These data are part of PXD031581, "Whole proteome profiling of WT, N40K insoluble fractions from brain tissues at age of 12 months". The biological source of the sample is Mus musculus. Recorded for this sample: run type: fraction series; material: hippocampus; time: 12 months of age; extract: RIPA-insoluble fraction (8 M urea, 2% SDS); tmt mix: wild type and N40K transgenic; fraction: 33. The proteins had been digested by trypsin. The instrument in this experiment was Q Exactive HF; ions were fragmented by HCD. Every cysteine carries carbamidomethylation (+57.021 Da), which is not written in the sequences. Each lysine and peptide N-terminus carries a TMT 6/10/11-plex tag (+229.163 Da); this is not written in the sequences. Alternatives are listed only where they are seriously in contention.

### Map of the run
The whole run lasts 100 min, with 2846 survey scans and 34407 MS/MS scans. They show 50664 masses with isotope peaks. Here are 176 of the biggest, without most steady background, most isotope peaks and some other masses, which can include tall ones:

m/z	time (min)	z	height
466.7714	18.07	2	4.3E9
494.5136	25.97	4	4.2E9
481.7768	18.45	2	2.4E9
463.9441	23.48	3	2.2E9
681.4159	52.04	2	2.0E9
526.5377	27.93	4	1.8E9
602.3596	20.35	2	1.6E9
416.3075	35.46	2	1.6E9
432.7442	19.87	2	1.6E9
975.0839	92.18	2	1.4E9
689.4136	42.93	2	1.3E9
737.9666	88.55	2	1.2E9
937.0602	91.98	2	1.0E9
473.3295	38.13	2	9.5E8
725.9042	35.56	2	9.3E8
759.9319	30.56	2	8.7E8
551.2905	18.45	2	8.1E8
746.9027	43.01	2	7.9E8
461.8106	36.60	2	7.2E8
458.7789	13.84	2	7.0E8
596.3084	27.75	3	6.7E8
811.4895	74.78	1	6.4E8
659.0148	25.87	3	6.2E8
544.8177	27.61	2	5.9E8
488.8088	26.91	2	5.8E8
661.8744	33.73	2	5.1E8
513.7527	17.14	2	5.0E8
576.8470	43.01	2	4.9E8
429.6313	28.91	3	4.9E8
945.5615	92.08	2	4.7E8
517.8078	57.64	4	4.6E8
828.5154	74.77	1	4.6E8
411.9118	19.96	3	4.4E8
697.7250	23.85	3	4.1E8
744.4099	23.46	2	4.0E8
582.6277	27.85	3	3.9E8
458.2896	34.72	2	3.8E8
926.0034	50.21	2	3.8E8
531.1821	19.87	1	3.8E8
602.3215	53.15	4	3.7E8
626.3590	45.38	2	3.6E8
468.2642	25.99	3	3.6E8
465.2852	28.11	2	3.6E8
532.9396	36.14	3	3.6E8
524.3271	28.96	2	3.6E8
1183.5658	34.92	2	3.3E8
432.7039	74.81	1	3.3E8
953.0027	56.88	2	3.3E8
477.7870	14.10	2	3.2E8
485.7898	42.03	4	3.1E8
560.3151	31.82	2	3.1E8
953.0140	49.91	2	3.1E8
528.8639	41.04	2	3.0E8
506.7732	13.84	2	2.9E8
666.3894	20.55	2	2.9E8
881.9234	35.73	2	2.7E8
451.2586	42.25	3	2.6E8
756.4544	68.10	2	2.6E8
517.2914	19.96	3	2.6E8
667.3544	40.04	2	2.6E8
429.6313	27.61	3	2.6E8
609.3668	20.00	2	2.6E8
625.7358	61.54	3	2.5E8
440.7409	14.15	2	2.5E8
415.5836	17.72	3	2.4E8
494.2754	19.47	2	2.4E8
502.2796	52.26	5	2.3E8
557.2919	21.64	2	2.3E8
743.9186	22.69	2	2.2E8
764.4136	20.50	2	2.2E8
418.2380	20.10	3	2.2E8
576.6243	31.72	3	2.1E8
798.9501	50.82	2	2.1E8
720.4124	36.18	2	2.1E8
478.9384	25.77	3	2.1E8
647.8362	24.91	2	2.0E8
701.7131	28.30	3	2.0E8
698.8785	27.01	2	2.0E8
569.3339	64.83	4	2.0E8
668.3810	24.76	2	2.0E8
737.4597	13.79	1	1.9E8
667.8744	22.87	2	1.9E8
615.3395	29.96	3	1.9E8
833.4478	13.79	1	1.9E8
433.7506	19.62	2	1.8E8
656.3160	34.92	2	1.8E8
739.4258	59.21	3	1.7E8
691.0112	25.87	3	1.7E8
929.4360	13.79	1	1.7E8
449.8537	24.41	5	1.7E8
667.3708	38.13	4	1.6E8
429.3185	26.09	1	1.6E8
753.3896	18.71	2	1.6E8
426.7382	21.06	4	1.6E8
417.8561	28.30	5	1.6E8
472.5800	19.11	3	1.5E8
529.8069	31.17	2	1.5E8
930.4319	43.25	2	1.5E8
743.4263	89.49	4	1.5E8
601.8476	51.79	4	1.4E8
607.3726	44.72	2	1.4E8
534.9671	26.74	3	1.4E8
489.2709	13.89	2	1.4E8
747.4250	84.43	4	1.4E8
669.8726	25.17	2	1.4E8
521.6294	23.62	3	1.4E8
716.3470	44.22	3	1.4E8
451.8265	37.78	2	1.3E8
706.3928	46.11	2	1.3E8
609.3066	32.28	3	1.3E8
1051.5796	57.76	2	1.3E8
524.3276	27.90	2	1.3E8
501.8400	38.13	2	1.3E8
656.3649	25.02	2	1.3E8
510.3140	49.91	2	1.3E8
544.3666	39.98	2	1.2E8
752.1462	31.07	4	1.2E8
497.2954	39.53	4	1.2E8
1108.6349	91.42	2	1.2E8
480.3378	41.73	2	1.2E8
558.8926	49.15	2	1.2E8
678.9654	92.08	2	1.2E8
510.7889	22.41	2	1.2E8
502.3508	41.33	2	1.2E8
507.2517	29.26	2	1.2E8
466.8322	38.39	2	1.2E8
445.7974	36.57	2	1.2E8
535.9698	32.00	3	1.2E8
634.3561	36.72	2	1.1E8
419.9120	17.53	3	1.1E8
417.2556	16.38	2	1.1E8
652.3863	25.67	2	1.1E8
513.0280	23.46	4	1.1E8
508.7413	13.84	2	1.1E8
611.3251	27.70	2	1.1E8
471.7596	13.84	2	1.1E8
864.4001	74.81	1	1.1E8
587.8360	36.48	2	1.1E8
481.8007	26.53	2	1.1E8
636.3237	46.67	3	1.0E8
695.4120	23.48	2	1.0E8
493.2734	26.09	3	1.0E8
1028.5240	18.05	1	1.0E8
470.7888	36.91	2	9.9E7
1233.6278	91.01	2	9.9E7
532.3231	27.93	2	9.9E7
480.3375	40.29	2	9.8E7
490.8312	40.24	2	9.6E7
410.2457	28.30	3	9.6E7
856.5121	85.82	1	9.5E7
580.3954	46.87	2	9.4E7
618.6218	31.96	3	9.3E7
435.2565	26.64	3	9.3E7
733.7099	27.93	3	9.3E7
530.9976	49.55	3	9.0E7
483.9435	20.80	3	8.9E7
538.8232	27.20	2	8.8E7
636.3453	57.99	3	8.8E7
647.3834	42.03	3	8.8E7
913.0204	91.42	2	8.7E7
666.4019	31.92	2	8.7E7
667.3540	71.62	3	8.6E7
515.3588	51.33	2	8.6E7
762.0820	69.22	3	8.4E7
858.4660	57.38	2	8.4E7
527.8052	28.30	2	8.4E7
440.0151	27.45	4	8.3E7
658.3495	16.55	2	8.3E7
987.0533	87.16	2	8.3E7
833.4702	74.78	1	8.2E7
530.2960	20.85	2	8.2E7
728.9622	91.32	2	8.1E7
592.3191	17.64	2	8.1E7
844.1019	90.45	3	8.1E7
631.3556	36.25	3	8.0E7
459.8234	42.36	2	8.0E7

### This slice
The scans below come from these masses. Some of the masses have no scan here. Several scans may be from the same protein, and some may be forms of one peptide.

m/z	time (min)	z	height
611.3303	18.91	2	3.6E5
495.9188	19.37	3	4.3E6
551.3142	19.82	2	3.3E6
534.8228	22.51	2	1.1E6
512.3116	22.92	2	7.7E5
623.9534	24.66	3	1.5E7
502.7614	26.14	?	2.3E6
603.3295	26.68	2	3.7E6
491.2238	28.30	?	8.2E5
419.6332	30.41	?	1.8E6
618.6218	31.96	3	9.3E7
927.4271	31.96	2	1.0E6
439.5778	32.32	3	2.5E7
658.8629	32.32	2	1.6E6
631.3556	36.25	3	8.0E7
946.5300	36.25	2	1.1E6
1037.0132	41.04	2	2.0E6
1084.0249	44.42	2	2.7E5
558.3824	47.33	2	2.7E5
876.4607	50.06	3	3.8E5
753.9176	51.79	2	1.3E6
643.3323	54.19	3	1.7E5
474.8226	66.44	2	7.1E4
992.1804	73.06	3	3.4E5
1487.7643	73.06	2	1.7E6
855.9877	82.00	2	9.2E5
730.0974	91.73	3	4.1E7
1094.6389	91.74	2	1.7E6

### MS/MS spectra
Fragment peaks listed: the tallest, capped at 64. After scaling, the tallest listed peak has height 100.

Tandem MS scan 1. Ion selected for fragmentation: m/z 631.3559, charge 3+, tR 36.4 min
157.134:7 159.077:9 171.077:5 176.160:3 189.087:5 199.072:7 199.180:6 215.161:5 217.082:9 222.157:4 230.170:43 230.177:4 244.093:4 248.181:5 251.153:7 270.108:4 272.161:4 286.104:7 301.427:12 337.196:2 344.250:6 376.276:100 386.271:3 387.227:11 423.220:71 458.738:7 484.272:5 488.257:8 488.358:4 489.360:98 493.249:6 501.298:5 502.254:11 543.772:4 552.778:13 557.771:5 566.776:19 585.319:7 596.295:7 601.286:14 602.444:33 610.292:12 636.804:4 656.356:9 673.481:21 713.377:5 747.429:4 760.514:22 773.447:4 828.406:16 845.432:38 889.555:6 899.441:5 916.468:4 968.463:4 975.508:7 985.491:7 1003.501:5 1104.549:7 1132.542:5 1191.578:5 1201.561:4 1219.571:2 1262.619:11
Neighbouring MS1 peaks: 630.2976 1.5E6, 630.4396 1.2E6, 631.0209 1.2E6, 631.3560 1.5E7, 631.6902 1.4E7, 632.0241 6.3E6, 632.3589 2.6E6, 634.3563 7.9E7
Candidate sequences:
* RDTAGDASESALLK	99%
From: Sodium/potassium-transporting ATPase subunit alpha-2 (Atp1a2, Q6PIE5)
Fragment annotation: 376.28 y1, 489.36 y2, 602.44 y3, 673.48 y4, 760.51 y5, 889.56 y6, 386.27 b1, 501.30 b2, 251.15 b2(2+), 337.20 b4(2+), 845.43 b6, 423.22 b6(2+), 916.47 b7, 458.74 b7(2+), 1003.50 b8, 502.25 b8(2+), 1132.54 b9, 566.78 b9(2+), 1219.57 b10, 610.29 b10(2+), 484.27 b2-17, 585.32 b3-17, 656.36 b4-17, 713.38 b5-17, 828.41 b6-17, 899.44 b7-17, 985.49 b8-18, 493.25 b8-18(2+), 557.77 b9-18(2+), 1201.56 b10-18, 601.29 b10-18(2+), 636.80 b11-18(2+), 975.51 a8, 1104.55 a9, 1191.58 a10, 159.08 internal AS, 189.09 internal DT-28, 199.07 internal DT-18, 217.08 internal DT, 244.09 internal AGD, 272.16 internal SAL, 230.17 intact tag

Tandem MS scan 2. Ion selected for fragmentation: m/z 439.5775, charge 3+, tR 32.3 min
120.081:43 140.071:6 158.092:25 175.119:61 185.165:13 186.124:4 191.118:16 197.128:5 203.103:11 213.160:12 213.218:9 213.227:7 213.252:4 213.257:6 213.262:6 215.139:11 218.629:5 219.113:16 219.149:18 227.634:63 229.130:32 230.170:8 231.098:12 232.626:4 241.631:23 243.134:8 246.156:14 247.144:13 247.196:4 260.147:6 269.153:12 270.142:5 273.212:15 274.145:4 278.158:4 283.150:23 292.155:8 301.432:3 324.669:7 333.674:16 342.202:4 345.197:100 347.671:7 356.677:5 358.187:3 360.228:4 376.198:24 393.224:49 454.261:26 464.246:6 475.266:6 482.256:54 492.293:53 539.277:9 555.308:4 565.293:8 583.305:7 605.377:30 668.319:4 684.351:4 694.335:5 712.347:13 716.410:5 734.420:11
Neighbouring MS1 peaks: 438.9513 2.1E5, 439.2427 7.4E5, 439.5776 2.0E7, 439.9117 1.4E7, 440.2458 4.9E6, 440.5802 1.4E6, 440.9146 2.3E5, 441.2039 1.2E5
Candidate sequences:
* DHTEIVFAR	99%
From: Sodium/potassium-transporting ATPase subunit alpha-2 (Atp1a2, Q6PIE5)
Fragment annotation: 175.12 y1, 246.16 y2, 393.22 y3, 492.29 y4, 605.38 y5, 734.42 y6, 345.20 b1, 482.26 b2, 241.63 b2(2+), 583.31 b3, 292.16 b3(2+), 712.35 b4, 356.68 b4(2+), 158.09 y1-17, 229.13 y2-17, 376.20 y3-17, 475.27 y4-17, 716.41 y6-18, 464.25 b2-18, 232.63 b2-18(2+), 565.29 b3-18, 283.15 b3-18(2+), 694.34 b4-18, 347.67 b4-18(2+), 454.26 a2, 555.31 a3, 684.35 a4, 185.17 internal IV-28, 191.12 internal FA-28, 203.10 internal TE-28, 213.16 internal IV, 215.14 internal EI-28, 219.11 internal FA, 219.15 internal VF-28, 231.10 internal TE, 243.13 internal EI, 247.14 internal VF, 342.20 internal EIV, 360.23 internal IVF, 120.08 imm. F, 230.17 intact tag

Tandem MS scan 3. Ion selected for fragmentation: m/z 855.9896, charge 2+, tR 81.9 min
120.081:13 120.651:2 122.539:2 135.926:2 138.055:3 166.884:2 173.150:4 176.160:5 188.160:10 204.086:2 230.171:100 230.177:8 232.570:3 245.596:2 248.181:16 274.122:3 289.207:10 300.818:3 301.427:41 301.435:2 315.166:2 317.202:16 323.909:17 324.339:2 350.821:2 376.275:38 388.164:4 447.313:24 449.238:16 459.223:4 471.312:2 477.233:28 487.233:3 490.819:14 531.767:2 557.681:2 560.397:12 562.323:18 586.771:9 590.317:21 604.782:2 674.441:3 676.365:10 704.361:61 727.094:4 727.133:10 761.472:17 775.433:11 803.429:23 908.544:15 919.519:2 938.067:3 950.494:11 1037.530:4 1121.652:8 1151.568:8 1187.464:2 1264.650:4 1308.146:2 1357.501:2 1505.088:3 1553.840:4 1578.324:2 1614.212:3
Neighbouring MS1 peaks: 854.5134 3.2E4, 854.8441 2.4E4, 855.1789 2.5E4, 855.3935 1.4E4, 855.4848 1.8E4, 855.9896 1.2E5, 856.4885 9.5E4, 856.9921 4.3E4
Candidate sequences:
* SCLNVFSNLAK	99%
From: Intermembrane lipid transfer protein VPS13C (Vps13c, Q8BX70)
Fragment annotation: 376.28 y1, 447.31 y2, 560.40 y3, 674.44 y4, 761.47 y5, 908.54 y6, 1121.65 y8, 317.20 b1, 477.23 b2, 590.32 b3, 704.36 b4, 803.43 b5, 950.49 b6, 1037.53 b7, 1151.57 b8, 1264.65 b9, 459.22 b2-18, 289.21 a1, 449.24 a2, 562.32 a3, 676.37 a4, 775.43 a5, 274.12 internal CL, 315.17 internal SNL, 388.16 internal CLN, 487.23 internal CLNV, 120.08 imm. F, 230.17 intact tag

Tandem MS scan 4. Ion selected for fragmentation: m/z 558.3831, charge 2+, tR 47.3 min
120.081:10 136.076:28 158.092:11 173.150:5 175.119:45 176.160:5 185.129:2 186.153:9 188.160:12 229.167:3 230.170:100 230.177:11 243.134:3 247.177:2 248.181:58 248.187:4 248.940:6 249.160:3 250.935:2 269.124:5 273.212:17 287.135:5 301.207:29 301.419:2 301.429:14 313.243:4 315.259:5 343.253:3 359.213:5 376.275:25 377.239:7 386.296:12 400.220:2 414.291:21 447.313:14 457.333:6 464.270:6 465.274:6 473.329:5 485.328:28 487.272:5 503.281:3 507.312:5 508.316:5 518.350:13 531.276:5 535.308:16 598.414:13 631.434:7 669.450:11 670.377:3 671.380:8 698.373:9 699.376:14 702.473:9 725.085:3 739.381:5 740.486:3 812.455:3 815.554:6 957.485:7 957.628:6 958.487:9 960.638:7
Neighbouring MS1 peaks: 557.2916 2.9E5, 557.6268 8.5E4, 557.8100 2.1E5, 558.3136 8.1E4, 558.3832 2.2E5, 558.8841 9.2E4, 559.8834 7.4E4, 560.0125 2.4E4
Candidate sequences:
* ALALAAK	99%
From: Catenin alpha-1 (Ctnna1, P26231)
Fragment annotation: 376.28 y1, 447.31 y2, 518.35 y3, 631.43 y4, 702.47 y5, 815.55 y6, 301.21 b1, 414.29 b2, 485.33 b3, 598.41 b4, 669.45 b5, 740.49 b6, 273.21 a1, 386.30 a2, 457.33 a3, 230.17 intact tag

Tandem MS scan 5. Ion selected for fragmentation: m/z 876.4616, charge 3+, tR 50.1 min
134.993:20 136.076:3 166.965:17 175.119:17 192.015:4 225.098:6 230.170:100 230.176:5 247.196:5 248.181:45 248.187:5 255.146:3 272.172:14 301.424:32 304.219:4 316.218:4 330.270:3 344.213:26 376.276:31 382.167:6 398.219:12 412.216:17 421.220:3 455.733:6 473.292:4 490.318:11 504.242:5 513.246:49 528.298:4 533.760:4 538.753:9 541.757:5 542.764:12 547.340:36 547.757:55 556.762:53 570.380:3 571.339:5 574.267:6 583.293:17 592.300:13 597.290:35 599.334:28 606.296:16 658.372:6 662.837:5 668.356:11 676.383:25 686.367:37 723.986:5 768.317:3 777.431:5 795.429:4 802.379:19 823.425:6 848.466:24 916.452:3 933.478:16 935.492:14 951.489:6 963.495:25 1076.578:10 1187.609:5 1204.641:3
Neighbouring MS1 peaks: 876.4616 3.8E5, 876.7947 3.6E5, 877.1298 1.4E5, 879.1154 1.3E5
Candidate sequences:
* NPSASHSDSVLVQIDATEGNK	99%
From: Intermembrane lipid transfer protein VPS13C (Vps13c, Q8BX70)
Fragment annotation: 376.28 y1, 490.32 y2, 547.34 y3, 676.38 y4, 777.43 y5, 848.47 y6, 963.50 y7, 1076.58 y8, 1204.64 y9, 344.21 b1, 528.30 b3, 599.33 b4, 686.37 b5, 823.43 b6, 412.22 b6(2+), 455.73 b7(2+), 513.25 b8(2+), 556.76 b9(2+), 606.30 b10(2+), 662.84 b11(2+), 473.29 y2-17, 658.37 y4-18, 1187.61 y9-17, 668.36 b5-18, 504.24 b8-18(2+), 547.76 b9-18(2+), 597.29 b10-18(2+), 316.22 a1, 571.34 a4, 795.43 a6, 225.10 internal SH, 230.17 intact tag

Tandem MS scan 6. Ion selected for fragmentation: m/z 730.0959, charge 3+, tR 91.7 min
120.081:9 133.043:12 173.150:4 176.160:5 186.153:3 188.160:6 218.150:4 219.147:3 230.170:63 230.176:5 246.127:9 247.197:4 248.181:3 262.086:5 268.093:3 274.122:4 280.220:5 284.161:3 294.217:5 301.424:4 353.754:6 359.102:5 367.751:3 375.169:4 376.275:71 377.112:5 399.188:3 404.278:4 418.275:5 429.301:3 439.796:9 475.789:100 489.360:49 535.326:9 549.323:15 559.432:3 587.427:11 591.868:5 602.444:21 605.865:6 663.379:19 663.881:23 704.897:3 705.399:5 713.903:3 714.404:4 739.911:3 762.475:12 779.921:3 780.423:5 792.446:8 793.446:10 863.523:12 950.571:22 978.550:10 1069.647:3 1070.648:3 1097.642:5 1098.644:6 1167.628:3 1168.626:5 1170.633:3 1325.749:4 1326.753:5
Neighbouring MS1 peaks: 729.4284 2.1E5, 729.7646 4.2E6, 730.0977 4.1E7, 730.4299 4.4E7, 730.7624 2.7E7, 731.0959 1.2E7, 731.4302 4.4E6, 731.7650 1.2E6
Candidate sequences:
* KFTDFIDTCLIK	99%
From: Misshapen-like kinase 1 (Mink1, Q9JM52)
Fragment annotation: 376.28 y1, 489.36 y2, 602.44 y3, 762.48 y4, 863.52 y5, 978.55 y6, 587.43 b1, 294.22 b1(2+), 367.75 b2(2+), 418.28 b3(2+), 950.57 b4, 475.79 b4(2+), 1097.64 b5, 549.32 b5(2+), 605.87 b6(2+), 1325.75 b7, 663.38 b7(2+), 713.90 b8(2+), 704.90 b8-18(2+), 559.43 a1, 1069.65 a5, 246.13 internal CL-28, 262.09 internal TC, 274.12 internal CL, 359.10 internal DTC-18, 375.17 internal TCL, 377.11 internal DTC, 120.08 imm. F, 133.04 imm. C(cam), 230.17 intact tag, 663.88 b7(2+) iso1, 705.40 b8-18(2+) iso1, 714.40 b8(2+) iso1, 1070.65 a5 iso1, 1098.64 b5 iso1, 1326.75 b7 iso1

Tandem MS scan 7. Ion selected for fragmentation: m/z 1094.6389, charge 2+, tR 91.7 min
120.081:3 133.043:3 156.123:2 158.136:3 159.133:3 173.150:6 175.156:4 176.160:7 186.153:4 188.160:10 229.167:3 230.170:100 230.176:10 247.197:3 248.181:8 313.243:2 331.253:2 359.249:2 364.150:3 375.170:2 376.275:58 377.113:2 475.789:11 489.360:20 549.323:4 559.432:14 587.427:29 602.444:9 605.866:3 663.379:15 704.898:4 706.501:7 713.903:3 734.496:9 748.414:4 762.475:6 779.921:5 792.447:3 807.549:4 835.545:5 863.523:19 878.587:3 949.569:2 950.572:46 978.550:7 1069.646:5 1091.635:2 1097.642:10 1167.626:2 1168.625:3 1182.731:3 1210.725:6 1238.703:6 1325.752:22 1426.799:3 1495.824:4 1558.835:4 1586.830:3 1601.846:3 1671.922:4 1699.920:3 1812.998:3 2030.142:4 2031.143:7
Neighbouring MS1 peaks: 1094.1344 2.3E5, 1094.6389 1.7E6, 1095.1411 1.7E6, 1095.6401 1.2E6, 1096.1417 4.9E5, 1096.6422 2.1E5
The same neutral mass as scan 6, in a different charge state and at about the same time. Recurring here: scan 6's b7(2+), b8(2+), y1, y2, y3, y4, y5 and y6.
Candidate sequences:
* KFTDFIDTCLIK	99%
From: Misshapen-like kinase 1 (Mink1, Q9JM52)
Fragment annotation: 376.28 y1, 489.36 y2, 602.44 y3, 762.48 y4, 863.52 y5, 978.55 y6, 1091.64 y7, 1238.70 y8, 1601.85 y11, 587.43 b1, 734.50 b2, 835.55 b3, 950.57 b4, 1097.64 b5, 1210.73 b6, 605.87 b6(2+), 1325.75 b7, 663.38 b7(2+), 1426.80 b8, 713.90 b8(2+), 1586.83 b9, 1699.92 b10, 1813.00 b11, 359.25 y1-17, 704.90 b8-18(2+), 559.43 a1, 706.50 a2, 807.55 a3, 1069.65 a5, 1182.73 a6, 1558.84 a9, 1671.92 a10, 364.15 internal FTD, 375.17 internal TCL, 377.11 internal DTC, 120.08 imm. F, 133.04 imm. C(cam), 230.17 intact tag

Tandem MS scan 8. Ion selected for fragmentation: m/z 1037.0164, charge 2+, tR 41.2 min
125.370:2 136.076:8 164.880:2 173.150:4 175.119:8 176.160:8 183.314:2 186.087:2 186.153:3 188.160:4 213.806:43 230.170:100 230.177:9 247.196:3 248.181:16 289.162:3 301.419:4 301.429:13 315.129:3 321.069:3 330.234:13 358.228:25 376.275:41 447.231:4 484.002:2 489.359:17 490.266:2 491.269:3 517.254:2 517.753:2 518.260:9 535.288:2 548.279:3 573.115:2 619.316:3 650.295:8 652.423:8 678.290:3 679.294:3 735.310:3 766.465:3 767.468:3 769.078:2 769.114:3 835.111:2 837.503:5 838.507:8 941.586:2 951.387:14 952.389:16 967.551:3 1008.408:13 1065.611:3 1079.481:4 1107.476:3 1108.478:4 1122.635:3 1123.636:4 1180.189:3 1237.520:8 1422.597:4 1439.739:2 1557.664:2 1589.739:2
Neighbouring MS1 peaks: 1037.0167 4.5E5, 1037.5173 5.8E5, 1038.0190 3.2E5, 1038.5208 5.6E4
Candidate sequences:
* QCCGTDGVEANYIK	99%
From: Splicing factor 3B subunit 1 (Sf3b1, Q99NB9)
Fragment annotation: 376.28 y1, 489.36 y2, 652.42 y3, 766.47 y4, 837.50 y5, 1065.61 y7, 1122.64 y8, 358.23 b1, 518.26 b2, 678.29 b3, 735.31 b4, 951.39 b6, 1008.41 b7, 1107.48 b8, 330.23 a1, 490.27 a2, 650.30 a3, 1079.48 a8, 315.13 internal EAN, 136.08 imm. Y, 230.17 intact tag, 952.39 b6 iso1, 1123.64 y8 iso1

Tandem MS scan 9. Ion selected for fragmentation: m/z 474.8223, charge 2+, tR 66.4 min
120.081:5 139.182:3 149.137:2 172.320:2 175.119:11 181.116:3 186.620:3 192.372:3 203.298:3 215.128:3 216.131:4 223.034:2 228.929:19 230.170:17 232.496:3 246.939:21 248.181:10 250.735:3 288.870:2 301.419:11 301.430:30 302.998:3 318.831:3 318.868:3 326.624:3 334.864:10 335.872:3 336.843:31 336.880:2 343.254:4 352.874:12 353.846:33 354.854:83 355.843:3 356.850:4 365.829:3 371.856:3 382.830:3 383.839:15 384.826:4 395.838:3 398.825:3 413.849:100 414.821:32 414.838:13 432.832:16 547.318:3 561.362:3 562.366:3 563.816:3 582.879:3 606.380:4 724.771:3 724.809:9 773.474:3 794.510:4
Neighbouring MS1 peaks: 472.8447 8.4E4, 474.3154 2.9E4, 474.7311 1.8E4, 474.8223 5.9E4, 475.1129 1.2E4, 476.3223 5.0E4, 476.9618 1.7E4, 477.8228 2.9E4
Candidate sequences: none found

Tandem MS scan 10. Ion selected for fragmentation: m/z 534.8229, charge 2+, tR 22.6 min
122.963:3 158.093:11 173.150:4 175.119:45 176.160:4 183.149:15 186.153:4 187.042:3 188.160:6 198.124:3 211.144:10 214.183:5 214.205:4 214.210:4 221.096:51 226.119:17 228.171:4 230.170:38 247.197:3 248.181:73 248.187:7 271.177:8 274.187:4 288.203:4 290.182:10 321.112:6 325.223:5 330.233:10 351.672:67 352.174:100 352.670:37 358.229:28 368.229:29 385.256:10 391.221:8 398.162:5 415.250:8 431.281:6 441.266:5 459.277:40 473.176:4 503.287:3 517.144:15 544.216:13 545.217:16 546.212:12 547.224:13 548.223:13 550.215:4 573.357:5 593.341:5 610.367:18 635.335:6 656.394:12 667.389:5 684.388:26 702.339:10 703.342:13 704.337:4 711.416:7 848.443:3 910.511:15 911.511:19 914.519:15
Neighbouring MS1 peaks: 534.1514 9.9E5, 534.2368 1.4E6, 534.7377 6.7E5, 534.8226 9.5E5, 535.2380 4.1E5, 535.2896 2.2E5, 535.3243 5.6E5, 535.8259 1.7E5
Candidate sequences:
* QTPQPLR	99%
From: Rho GTPase-activating protein 21 (Arhgap21, Q6DFV3)
Fragment annotation: 175.12 y1, 288.20 y2, 385.26 y3, 610.37 y5, 711.42 y6, 358.23 b1, 459.28 b2, 684.39 b4, 158.09 y1-17, 271.18 y2-17, 368.23 y3-17, 593.34 y5-17, 441.27 b2-18, 330.23 a1, 431.28 a2, 656.39 a4, 230.17 intact tag

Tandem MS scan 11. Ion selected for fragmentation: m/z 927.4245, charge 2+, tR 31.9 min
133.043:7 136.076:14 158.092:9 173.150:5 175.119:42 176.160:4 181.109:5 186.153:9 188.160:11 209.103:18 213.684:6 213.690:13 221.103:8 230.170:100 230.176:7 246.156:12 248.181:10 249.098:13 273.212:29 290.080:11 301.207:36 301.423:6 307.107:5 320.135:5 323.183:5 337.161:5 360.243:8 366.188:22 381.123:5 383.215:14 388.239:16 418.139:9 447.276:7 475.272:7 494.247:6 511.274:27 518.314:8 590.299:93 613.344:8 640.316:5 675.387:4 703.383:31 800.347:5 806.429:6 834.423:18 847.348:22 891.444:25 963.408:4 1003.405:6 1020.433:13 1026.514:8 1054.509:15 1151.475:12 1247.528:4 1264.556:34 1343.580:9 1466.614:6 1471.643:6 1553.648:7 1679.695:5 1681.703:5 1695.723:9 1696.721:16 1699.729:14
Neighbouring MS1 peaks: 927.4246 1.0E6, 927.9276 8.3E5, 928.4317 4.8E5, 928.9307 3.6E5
Candidate sequences:
* ASSDLMGYCEQHAR	99%
From: Guanine nucleotide-binding protein G(I)/G(S)/G(O) subunit gamma-7 (Gng7, Q61016)
Fragment annotation: 175.12 y1, 246.16 y2, 383.22 y3, 511.27 y4, 640.32 y5, 800.35 y6, 963.41 y7, 1020.43 y8, 1151.48 y9, 1264.56 y10, 1466.61 y12, 1553.65 y13, 301.21 b1, 388.24 b2, 475.27 b3, 590.30 b4, 703.38 b5, 834.42 b6, 891.44 b7, 1054.51 b8, 1343.58 b10, 1471.64 b11, 158.09 y1-17, 366.19 y3-17, 494.25 y4-17, 1003.41 y8-17, 1247.53 y10-17, 273.21 a1, 360.24 a2, 447.28 a3, 675.39 a5, 806.43 a6, 1026.51 a8, 181.11 internal HA-28, 209.10 internal HA, 290.08 internal CE, 337.16 internal QHA, 381.12 internal GYC, 418.14 internal CEQ, 133.04 imm. C(cam), 136.08 imm. Y, 230.17 intact tag

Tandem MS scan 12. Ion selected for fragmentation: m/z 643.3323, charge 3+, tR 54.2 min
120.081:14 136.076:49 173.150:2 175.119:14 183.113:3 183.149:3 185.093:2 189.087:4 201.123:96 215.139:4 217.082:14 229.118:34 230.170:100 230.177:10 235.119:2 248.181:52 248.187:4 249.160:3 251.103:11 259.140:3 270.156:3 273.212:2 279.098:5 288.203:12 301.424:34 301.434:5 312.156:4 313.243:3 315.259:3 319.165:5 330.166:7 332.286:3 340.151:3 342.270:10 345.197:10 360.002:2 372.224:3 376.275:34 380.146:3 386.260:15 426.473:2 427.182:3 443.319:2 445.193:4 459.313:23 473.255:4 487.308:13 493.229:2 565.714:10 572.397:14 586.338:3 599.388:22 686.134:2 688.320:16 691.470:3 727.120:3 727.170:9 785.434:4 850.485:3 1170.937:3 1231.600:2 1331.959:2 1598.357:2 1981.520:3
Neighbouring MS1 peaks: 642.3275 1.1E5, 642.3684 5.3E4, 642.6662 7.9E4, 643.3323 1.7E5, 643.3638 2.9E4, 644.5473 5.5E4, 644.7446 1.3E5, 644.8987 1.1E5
Candidate sequences: unknown

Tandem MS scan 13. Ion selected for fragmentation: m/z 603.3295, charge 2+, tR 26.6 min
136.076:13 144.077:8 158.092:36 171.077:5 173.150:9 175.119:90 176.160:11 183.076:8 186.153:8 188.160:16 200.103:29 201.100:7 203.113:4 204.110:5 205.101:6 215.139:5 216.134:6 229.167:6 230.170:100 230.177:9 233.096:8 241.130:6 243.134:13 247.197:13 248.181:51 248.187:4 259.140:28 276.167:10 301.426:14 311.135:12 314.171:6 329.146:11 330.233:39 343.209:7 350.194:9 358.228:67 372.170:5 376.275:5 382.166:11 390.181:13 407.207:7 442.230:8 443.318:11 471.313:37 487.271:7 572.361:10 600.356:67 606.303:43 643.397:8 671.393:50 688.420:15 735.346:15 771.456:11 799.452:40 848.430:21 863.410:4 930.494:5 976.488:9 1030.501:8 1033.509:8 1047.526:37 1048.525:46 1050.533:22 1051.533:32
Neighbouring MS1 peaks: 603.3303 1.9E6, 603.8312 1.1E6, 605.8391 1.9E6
Candidate sequences:
* QIEAQMTR	99%
From: Protein mono-ADP-ribosyltransferase PARP4 (Parp4, E9PYK3)
Fragment annotation: 175.12 y1, 276.17 y2, 407.21 y3, 606.30 y5, 735.35 y6, 848.43 y7, 358.23 b1, 471.31 b2, 600.36 b3, 671.39 b4, 799.45 b5, 930.49 b6, 158.09 y1-17, 259.14 y2-17, 390.18 y3-17, 330.23 a1, 443.32 a2, 572.36 a3, 643.40 a4, 771.46 a5, 200.10 internal AQ, 205.10 internal MT-28, 215.14 internal IE-28, 233.10 internal MT, 243.13 internal IE, 311.14 internal EAQ-18, 314.17 internal IEA, 329.15 internal EAQ, 442.23 internal IEAQ, 230.17 intact tag

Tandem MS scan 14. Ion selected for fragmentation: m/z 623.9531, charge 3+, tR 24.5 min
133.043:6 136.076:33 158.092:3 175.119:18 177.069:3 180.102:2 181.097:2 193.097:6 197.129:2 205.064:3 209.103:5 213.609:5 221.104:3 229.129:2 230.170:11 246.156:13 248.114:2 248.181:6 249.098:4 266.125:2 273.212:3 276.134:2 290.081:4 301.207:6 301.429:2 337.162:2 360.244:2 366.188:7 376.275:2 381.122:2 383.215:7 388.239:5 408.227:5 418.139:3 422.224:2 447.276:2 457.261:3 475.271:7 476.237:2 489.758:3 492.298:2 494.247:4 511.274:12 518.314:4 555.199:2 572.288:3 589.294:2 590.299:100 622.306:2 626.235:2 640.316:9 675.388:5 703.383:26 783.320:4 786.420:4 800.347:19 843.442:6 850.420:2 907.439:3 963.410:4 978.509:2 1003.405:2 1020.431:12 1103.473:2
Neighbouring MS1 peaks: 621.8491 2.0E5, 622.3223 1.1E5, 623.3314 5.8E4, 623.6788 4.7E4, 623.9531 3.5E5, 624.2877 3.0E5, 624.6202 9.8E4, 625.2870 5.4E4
Compared with scan 11, the neutral mass is about 16.00 Da heavier. Shared peaks include that scan's y1, y2, y3, y4, y5, y6, y7 and y8. Shifted by that mass: scan 11's b6 to 850.42, b7 to 907.44.
Candidate sequences:
* ASSDLM[+15.9949]GYCEQHAR	99%
From: Guanine nucleotide-binding protein G(I)/G(S)/G(O) subunit gamma-7 (Gng7, Q61016)
Fragment annotation: 175.12 y1, 246.16 y2, 383.22 y3, 511.27 y4, 640.32 y5, 800.35 y6, 963.41 y7, 1020.43 y8, 301.21 b1, 388.24 b2, 475.27 b3, 590.30 b4, 703.38 b5, 850.42 b6, 907.44 b7, 158.09 y1-17, 229.13 y2-17, 366.19 y3-17, 494.25 y4-17, 622.31 y5-18, 783.32 y6-17, 1003.41 y8-17, 1103.47 y9-64, 457.26 b3-18, 572.29 b4-18, 786.42 b6-64, 843.44 b7-64, 273.21 a1, 360.24 a2, 447.28 a3, 675.39 a5, 177.07 internal M[+15.9949]G-28, 205.06 internal M[+15.9949]G, 209.10 internal HA, 266.13 internal QH, 290.08 internal CE, 337.16 internal QHA, 381.12 internal GYC, 418.14 internal CEQ, 555.20 internal CEQH, 133.04 imm. C(cam), 136.08 imm. Y, 230.17 intact tag

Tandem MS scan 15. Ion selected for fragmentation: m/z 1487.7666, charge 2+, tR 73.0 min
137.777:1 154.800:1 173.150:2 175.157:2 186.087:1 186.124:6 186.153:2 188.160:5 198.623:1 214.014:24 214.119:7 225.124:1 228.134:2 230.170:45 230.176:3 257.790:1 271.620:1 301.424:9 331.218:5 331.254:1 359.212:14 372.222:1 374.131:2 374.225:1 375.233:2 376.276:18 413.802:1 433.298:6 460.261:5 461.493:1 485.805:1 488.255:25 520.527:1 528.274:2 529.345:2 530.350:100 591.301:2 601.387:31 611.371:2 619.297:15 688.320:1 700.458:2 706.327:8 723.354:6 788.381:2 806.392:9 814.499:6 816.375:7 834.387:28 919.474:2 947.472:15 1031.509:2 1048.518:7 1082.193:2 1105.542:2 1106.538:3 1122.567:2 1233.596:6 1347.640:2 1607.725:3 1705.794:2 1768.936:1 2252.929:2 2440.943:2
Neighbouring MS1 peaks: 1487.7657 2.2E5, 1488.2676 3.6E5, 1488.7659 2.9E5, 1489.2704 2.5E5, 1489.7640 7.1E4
Candidate sequences:
* EEMSQLTGQNSGDVNVEINVAPGK	99%
From: Keratin, type I cytoskeletal 9 (KRT9, P35527, Homo sapiens) (or a close relative), a common contaminant
Fragment annotation: 376.28 y1, 433.30 y2, 530.35 y3, 601.39 y4, 700.46 y5, 814.50 y6, 359.21 b1, 488.26 b2, 619.30 b3, 706.33 b4, 834.39 b5, 947.47 b6, 1048.52 b7, 1105.54 b8, 1233.60 b9, 1347.64 b10, 1705.79 b14, 688.32 b4-18, 816.38 b5-18, 331.22 a1, 460.26 a2, 591.30 a3, 806.39 a5, 919.47 a6, 186.09 internal GQ, 186.12 internal VN-28, 214.12 internal VN, 228.13 internal IN, 374.13 internal NSGD, 230.17 intact tag, 1106.54 b8 iso1

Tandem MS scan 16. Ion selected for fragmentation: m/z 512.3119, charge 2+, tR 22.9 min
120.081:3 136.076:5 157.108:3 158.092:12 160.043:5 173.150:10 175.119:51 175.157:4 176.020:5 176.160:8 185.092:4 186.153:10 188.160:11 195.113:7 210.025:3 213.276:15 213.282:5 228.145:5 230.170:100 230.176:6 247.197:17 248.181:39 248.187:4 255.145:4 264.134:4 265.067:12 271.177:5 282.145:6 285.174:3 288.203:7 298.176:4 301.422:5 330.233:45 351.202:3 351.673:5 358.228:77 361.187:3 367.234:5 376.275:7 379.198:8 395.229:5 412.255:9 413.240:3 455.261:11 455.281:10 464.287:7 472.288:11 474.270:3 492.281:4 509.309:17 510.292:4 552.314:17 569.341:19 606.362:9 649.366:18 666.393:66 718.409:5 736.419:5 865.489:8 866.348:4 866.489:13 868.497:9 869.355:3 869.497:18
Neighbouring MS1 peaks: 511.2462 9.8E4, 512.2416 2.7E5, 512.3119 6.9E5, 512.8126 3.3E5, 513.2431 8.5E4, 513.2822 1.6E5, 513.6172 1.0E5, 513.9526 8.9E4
Candidate sequences:
* QPPPSIR	98%
From: Protein PRRC2C (Prrc2c, Q3TLH4)
Fragment annotation: 175.12 y1, 288.20 y2, 472.29 y4, 569.34 y5, 285.17 y5(2+), 666.39 y6, 358.23 b1, 455.28 b2, 736.42 b5, 157.11 y1-18, 158.09 y1-17, 271.18 y2-17, 455.26 y4-17, 552.31 y5-17, 649.37 y6-17, 718.41 b5-18, 330.23 a1, 185.09 internal PS, 195.11 internal PP, 264.13 internal PPS-18, 282.15 internal PPS, 298.18 internal PSI, 379.20 internal PPPS, 395.23 internal PPSI, 492.28 internal PPPSI, 230.17 intact tag

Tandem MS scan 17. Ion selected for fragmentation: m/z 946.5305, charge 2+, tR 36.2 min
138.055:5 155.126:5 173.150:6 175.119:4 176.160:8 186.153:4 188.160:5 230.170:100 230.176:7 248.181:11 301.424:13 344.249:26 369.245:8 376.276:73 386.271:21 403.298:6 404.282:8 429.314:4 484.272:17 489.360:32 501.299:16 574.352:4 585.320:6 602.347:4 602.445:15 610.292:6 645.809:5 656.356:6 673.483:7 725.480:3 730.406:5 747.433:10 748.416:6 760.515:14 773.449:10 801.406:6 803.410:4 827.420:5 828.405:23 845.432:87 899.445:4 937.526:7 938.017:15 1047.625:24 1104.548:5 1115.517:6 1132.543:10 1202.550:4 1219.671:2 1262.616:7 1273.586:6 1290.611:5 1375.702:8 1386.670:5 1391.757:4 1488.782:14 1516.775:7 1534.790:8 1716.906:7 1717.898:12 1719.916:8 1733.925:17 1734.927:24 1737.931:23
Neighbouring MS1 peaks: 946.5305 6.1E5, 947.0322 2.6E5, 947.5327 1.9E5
The same neutral mass as scan 1, at another charge and at about the same time. Recurring here: scan 1's b6, b9, b10(2+), y1, y2, y3, y4 and y5.
Candidate sequences:
* RDTAGDASESALLK	99%
From: Sodium/potassium-transporting ATPase subunit alpha-2 (Atp1a2, Q6PIE5)
Fragment annotation: 376.28 y1, 489.36 y2, 602.45 y3, 673.48 y4, 760.52 y5, 1047.63 y8, 1219.67 y10, 1391.76 y12, 386.27 b1, 501.30 b2, 602.35 b3, 730.41 b5, 845.43 b6, 1132.54 b9, 610.29 b10(2+), 1290.61 b11, 645.81 b11(2+), 1516.78 b13, 1488.78 y13-18, 484.27 b2-17, 585.32 b3-17, 656.36 b4-17, 827.42 b6-18, 828.41 b6-17, 899.45 b7-17, 1115.52 b9-17, 1202.55 b10-17, 1273.59 b11-17, 1386.67 b12-17, 574.35 a3, 1104.55 a9, 1262.62 a11, 937.53 precursor-18(2+), 938.02 precursor-17(2+), 230.17 intact tag

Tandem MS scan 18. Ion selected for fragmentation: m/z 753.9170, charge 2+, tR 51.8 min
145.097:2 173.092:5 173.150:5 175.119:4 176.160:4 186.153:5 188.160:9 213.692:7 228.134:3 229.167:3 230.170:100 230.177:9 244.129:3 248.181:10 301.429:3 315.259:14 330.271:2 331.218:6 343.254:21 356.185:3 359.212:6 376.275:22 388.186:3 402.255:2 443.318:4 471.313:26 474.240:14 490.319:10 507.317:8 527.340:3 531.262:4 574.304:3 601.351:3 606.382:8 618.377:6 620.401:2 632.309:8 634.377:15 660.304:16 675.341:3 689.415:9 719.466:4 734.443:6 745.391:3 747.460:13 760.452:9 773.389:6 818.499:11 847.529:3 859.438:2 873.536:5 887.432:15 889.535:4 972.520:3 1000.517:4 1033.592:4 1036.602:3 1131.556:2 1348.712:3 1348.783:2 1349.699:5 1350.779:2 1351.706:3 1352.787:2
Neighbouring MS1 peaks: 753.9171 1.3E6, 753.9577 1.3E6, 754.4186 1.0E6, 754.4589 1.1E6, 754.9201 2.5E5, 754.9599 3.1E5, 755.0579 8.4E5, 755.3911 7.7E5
Candidate sequences:
* EDGELNLMK	99%
From: FACT complex subunit SPT16 (Supt16h, Q920B9)
Fragment annotation: 376.28 y1, 507.32 y2, 620.40 y3, 734.44 y4, 847.53 y5, 1033.59 y7, 359.21 b1, 474.24 b2, 531.26 b3, 660.30 b4, 773.39 b5, 887.43 b6, 1000.52 b7, 1131.56 b8, 331.22 a1, 632.31 a4, 745.39 a5, 859.44 a6, 972.52 a7, 230.17 intact tag
Apparently also in the isolation window: LQYLAAQNK, charge 2, m/z 753.96; its peaks: 471.31 b2, 490.32 y2, 618.38 y3, 634.38 b3, 689.42 y4, 747.46 b4, 760.45 y5, 818.50 b5, 873.54 y6, 889.54 b6, 1036.60 y7

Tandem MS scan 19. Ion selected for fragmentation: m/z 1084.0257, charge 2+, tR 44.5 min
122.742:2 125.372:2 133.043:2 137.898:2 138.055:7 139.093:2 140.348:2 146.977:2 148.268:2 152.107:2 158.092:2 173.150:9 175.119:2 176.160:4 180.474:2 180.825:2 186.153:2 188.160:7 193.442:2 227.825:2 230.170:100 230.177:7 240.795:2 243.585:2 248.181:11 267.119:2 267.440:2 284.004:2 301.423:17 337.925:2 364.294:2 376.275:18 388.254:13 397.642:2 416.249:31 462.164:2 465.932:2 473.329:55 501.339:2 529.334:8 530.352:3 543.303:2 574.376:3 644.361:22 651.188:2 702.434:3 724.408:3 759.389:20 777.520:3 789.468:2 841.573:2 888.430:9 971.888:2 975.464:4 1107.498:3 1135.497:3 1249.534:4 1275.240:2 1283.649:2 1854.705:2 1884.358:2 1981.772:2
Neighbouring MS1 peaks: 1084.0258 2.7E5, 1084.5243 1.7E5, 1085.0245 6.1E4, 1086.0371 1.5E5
Candidate sequences:
* WIDDESCNESGATPK	99%
From: Archaemetzincin-2 (Amz2, Q400C8)
Fragment annotation: 376.28 y1, 473.33 y2, 574.38 y3, 702.43 y5, 789.47 y6, 416.25 b1, 529.33 b2, 644.36 b3, 759.39 b4, 888.43 b5, 975.46 b6, 1135.50 b7, 1249.53 b8, 388.25 a1, 501.34 a2, 1107.50 a7, 133.04 imm. C(cam), 230.17 intact tag

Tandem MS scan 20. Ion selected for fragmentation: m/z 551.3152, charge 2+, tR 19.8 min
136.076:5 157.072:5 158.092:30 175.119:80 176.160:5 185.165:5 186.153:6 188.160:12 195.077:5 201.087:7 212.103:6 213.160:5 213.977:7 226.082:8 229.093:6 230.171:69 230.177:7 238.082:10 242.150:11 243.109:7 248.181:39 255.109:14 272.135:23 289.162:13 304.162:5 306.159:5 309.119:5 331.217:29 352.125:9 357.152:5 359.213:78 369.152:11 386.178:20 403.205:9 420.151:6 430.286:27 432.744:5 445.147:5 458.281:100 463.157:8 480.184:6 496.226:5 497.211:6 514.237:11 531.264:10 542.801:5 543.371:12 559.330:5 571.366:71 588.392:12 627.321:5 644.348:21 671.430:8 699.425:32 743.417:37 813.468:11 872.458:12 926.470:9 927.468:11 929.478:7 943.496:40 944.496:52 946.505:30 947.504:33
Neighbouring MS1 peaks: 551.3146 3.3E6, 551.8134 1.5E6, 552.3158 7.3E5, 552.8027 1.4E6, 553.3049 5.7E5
Candidate sequences:
* EVLQNNR	99%
From: Protein mono-ADP-ribosyltransferase PARP4 (Parp4, E9PYK3) (or a close relative)
Fragment annotation: 175.12 y1, 289.16 y2, 403.21 y3, 531.26 y4, 644.35 y5, 743.42 y6, 359.21 b1, 458.28 b2, 571.37 b3, 699.43 b4, 813.47 b5, 158.09 y1-17, 272.14 y2-17, 386.18 y3-17, 514.24 y4-17, 627.32 y5-17, 331.22 a1, 430.29 a2, 543.37 a3, 671.43 a4, 542.80 precursor-17(2+), 185.17 internal VL-28, 213.16 internal VL, 229.09 internal NN, 242.15 internal LQ, 243.11 internal QN, 357.15 internal QNN, 230.17 intact tag

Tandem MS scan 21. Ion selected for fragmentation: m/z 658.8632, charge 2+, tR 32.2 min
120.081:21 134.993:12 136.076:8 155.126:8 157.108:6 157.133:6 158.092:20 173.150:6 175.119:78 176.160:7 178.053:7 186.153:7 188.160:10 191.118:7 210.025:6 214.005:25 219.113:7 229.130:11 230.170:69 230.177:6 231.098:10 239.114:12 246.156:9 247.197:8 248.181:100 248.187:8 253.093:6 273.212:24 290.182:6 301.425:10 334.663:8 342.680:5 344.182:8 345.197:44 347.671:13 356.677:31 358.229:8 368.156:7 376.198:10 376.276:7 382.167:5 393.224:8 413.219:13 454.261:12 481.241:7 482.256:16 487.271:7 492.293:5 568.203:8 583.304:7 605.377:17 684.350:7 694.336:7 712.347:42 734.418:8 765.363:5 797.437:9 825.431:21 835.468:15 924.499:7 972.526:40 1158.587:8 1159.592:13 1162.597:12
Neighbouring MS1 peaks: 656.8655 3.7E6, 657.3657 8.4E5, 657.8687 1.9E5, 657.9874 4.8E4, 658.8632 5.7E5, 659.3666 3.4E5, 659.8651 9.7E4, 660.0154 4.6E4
The same neutral mass as scan 2, at another charge and at about the same time. The peaks in common include that scan's b4, b4(2+), y1, y2, y3, y4, y5 and y6.
Candidate sequences:
* DHTEIVFAR	99%
From: Sodium/potassium-transporting ATPase subunit alpha-2 (Atp1a2, Q6PIE5)
Fragment annotation: 175.12 y1, 246.16 y2, 393.22 y3, 492.29 y4, 605.38 y5, 734.42 y6, 835.47 y7, 972.53 y8, 345.20 b1, 482.26 b2, 583.30 b3, 712.35 b4, 356.68 b4(2+), 825.43 b5, 413.22 b5(2+), 924.50 b6, 157.11 y1-18, 158.09 y1-17, 229.13 y2-17, 376.20 y3-17, 694.34 b4-18, 347.67 b4-18(2+), 454.26 a2, 684.35 a4, 797.44 a5, 191.12 internal FA-28, 219.11 internal FA, 231.10 internal TE, 239.11 internal HT, 344.18 internal TEI, 368.16 internal HTE, 481.24 internal HTEI, 120.08 imm. F, 230.17 intact tag

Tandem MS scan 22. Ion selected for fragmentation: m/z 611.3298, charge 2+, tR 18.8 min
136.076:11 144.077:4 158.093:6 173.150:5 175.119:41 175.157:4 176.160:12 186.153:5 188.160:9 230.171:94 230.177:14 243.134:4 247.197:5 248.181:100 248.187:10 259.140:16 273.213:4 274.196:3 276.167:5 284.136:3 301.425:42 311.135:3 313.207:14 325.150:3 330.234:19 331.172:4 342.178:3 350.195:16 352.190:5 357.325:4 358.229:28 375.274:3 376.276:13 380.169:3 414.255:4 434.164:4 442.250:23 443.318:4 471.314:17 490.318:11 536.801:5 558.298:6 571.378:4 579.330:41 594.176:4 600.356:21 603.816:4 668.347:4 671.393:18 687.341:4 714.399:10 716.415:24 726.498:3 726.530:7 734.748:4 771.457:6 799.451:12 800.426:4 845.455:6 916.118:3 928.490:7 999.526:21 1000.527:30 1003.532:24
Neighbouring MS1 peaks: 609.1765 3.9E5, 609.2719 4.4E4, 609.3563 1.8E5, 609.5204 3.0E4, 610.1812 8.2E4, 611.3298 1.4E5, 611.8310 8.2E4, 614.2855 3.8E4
Compared with scan 13, this peptide measures about 16.00 Da heavier. Shared peaks include scan 13's b1, b2, b3, b4, b5, y1 and y2.
Candidate sequences:
* QIEAQM[+15.9949]TR	99%
From: Protein mono-ADP-ribosyltransferase PARP4 (Parp4, E9PYK3)
Fragment annotation: 175.12 y1, 276.17 y2, 358.23 b1, 471.31 b2, 600.36 b3, 671.39 b4, 799.45 b5, 158.09 y1-17, 259.14 y2-17, 558.30 y5-64, 687.34 y6-64, 800.43 y7-64, 330.23 a1, 443.32 a2, 771.46 a5, 579.33 precursor-64(2+), 230.17 intact tag

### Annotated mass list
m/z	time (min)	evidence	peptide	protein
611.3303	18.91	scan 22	QIEAQM[+15.9949]TR	Parp4
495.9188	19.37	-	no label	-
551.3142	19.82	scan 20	EVLQNNR	Parp4 (or a close relative)
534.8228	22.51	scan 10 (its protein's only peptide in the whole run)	QTPQPLR	Arhgap21 (rests on one peptide)
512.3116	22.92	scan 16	QPPPSIR	Prrc2c
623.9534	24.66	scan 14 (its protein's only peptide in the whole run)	ASSDLM[+15.9949]GYCEQHAR	Gng7 (rests on one peptide)
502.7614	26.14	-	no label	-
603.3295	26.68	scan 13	QIEAQMTR	Parp4
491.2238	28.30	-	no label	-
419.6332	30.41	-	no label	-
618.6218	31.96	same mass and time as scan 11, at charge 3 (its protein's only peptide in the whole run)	ASSDLMGYCEQHAR	Gng7 (rests on one peptide)
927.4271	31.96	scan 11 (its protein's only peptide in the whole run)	ASSDLMGYCEQHAR	Gng7 (rests on one peptide)
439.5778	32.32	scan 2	DHTEIVFAR	Atp1a2
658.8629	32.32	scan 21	DHTEIVFAR	Atp1a2
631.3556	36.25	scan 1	RDTAGDASESALLK	Atp1a2
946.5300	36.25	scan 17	RDTAGDASESALLK	Atp1a2
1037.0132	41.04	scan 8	QCCGTDGVEANYIK	Sf3b1
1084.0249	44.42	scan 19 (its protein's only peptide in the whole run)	WIDDESCNESGATPK	Amz2 (rests on one peptide)
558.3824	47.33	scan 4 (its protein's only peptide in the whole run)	ALALAAK	Ctnna1 (rests on one peptide)
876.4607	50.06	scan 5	NPSASHSDSVLVQIDATEGNK	Vps13c
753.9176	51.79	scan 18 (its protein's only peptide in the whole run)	EDGELNLMK	Supt16h (rests on one peptide)
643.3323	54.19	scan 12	no label	-
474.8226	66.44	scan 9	no label	-
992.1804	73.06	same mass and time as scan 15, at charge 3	EEMSQLTGQNSGDVNVEINVAPGK	KRT9 of Homo sapiens (or a close relative), a contaminant
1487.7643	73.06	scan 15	EEMSQLTGQNSGDVNVEINVAPGK	KRT9 of Homo sapiens (or a close relative), a contaminant
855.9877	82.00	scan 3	SCLNVFSNLAK	Vps13c
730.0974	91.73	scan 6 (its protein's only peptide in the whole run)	KFTDFIDTCLIK	Mink1 (rests on one peptide)
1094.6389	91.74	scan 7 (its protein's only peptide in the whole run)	KFTDFIDTCLIK	Mink1 (rests on one peptide)

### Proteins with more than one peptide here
- Scans 1, 2, 17 and 21: 2 peptides of Sodium/potassium-transporting ATPase subunit alpha-2 (Atp1a2, Q6PIE5). These scans cover residues 443-456 and 681-689 of its 1020 residues.
- Scans 3 and 5: 2 peptides of Intermembrane lipid transfer protein VPS13C (Vps13c, Q8BX70). These scans cover residues 2389-2399 and 2512-2532 of its 3748 residues.
- Scans 13, 20 and 22: 2 peptides of Protein mono-ADP-ribosyltransferase PARP4 (Parp4, E9PYK3). These scans cover residues 391-397 and 1031-1038 of its 1969 residues. 1 of the peptides could also come from a close relative.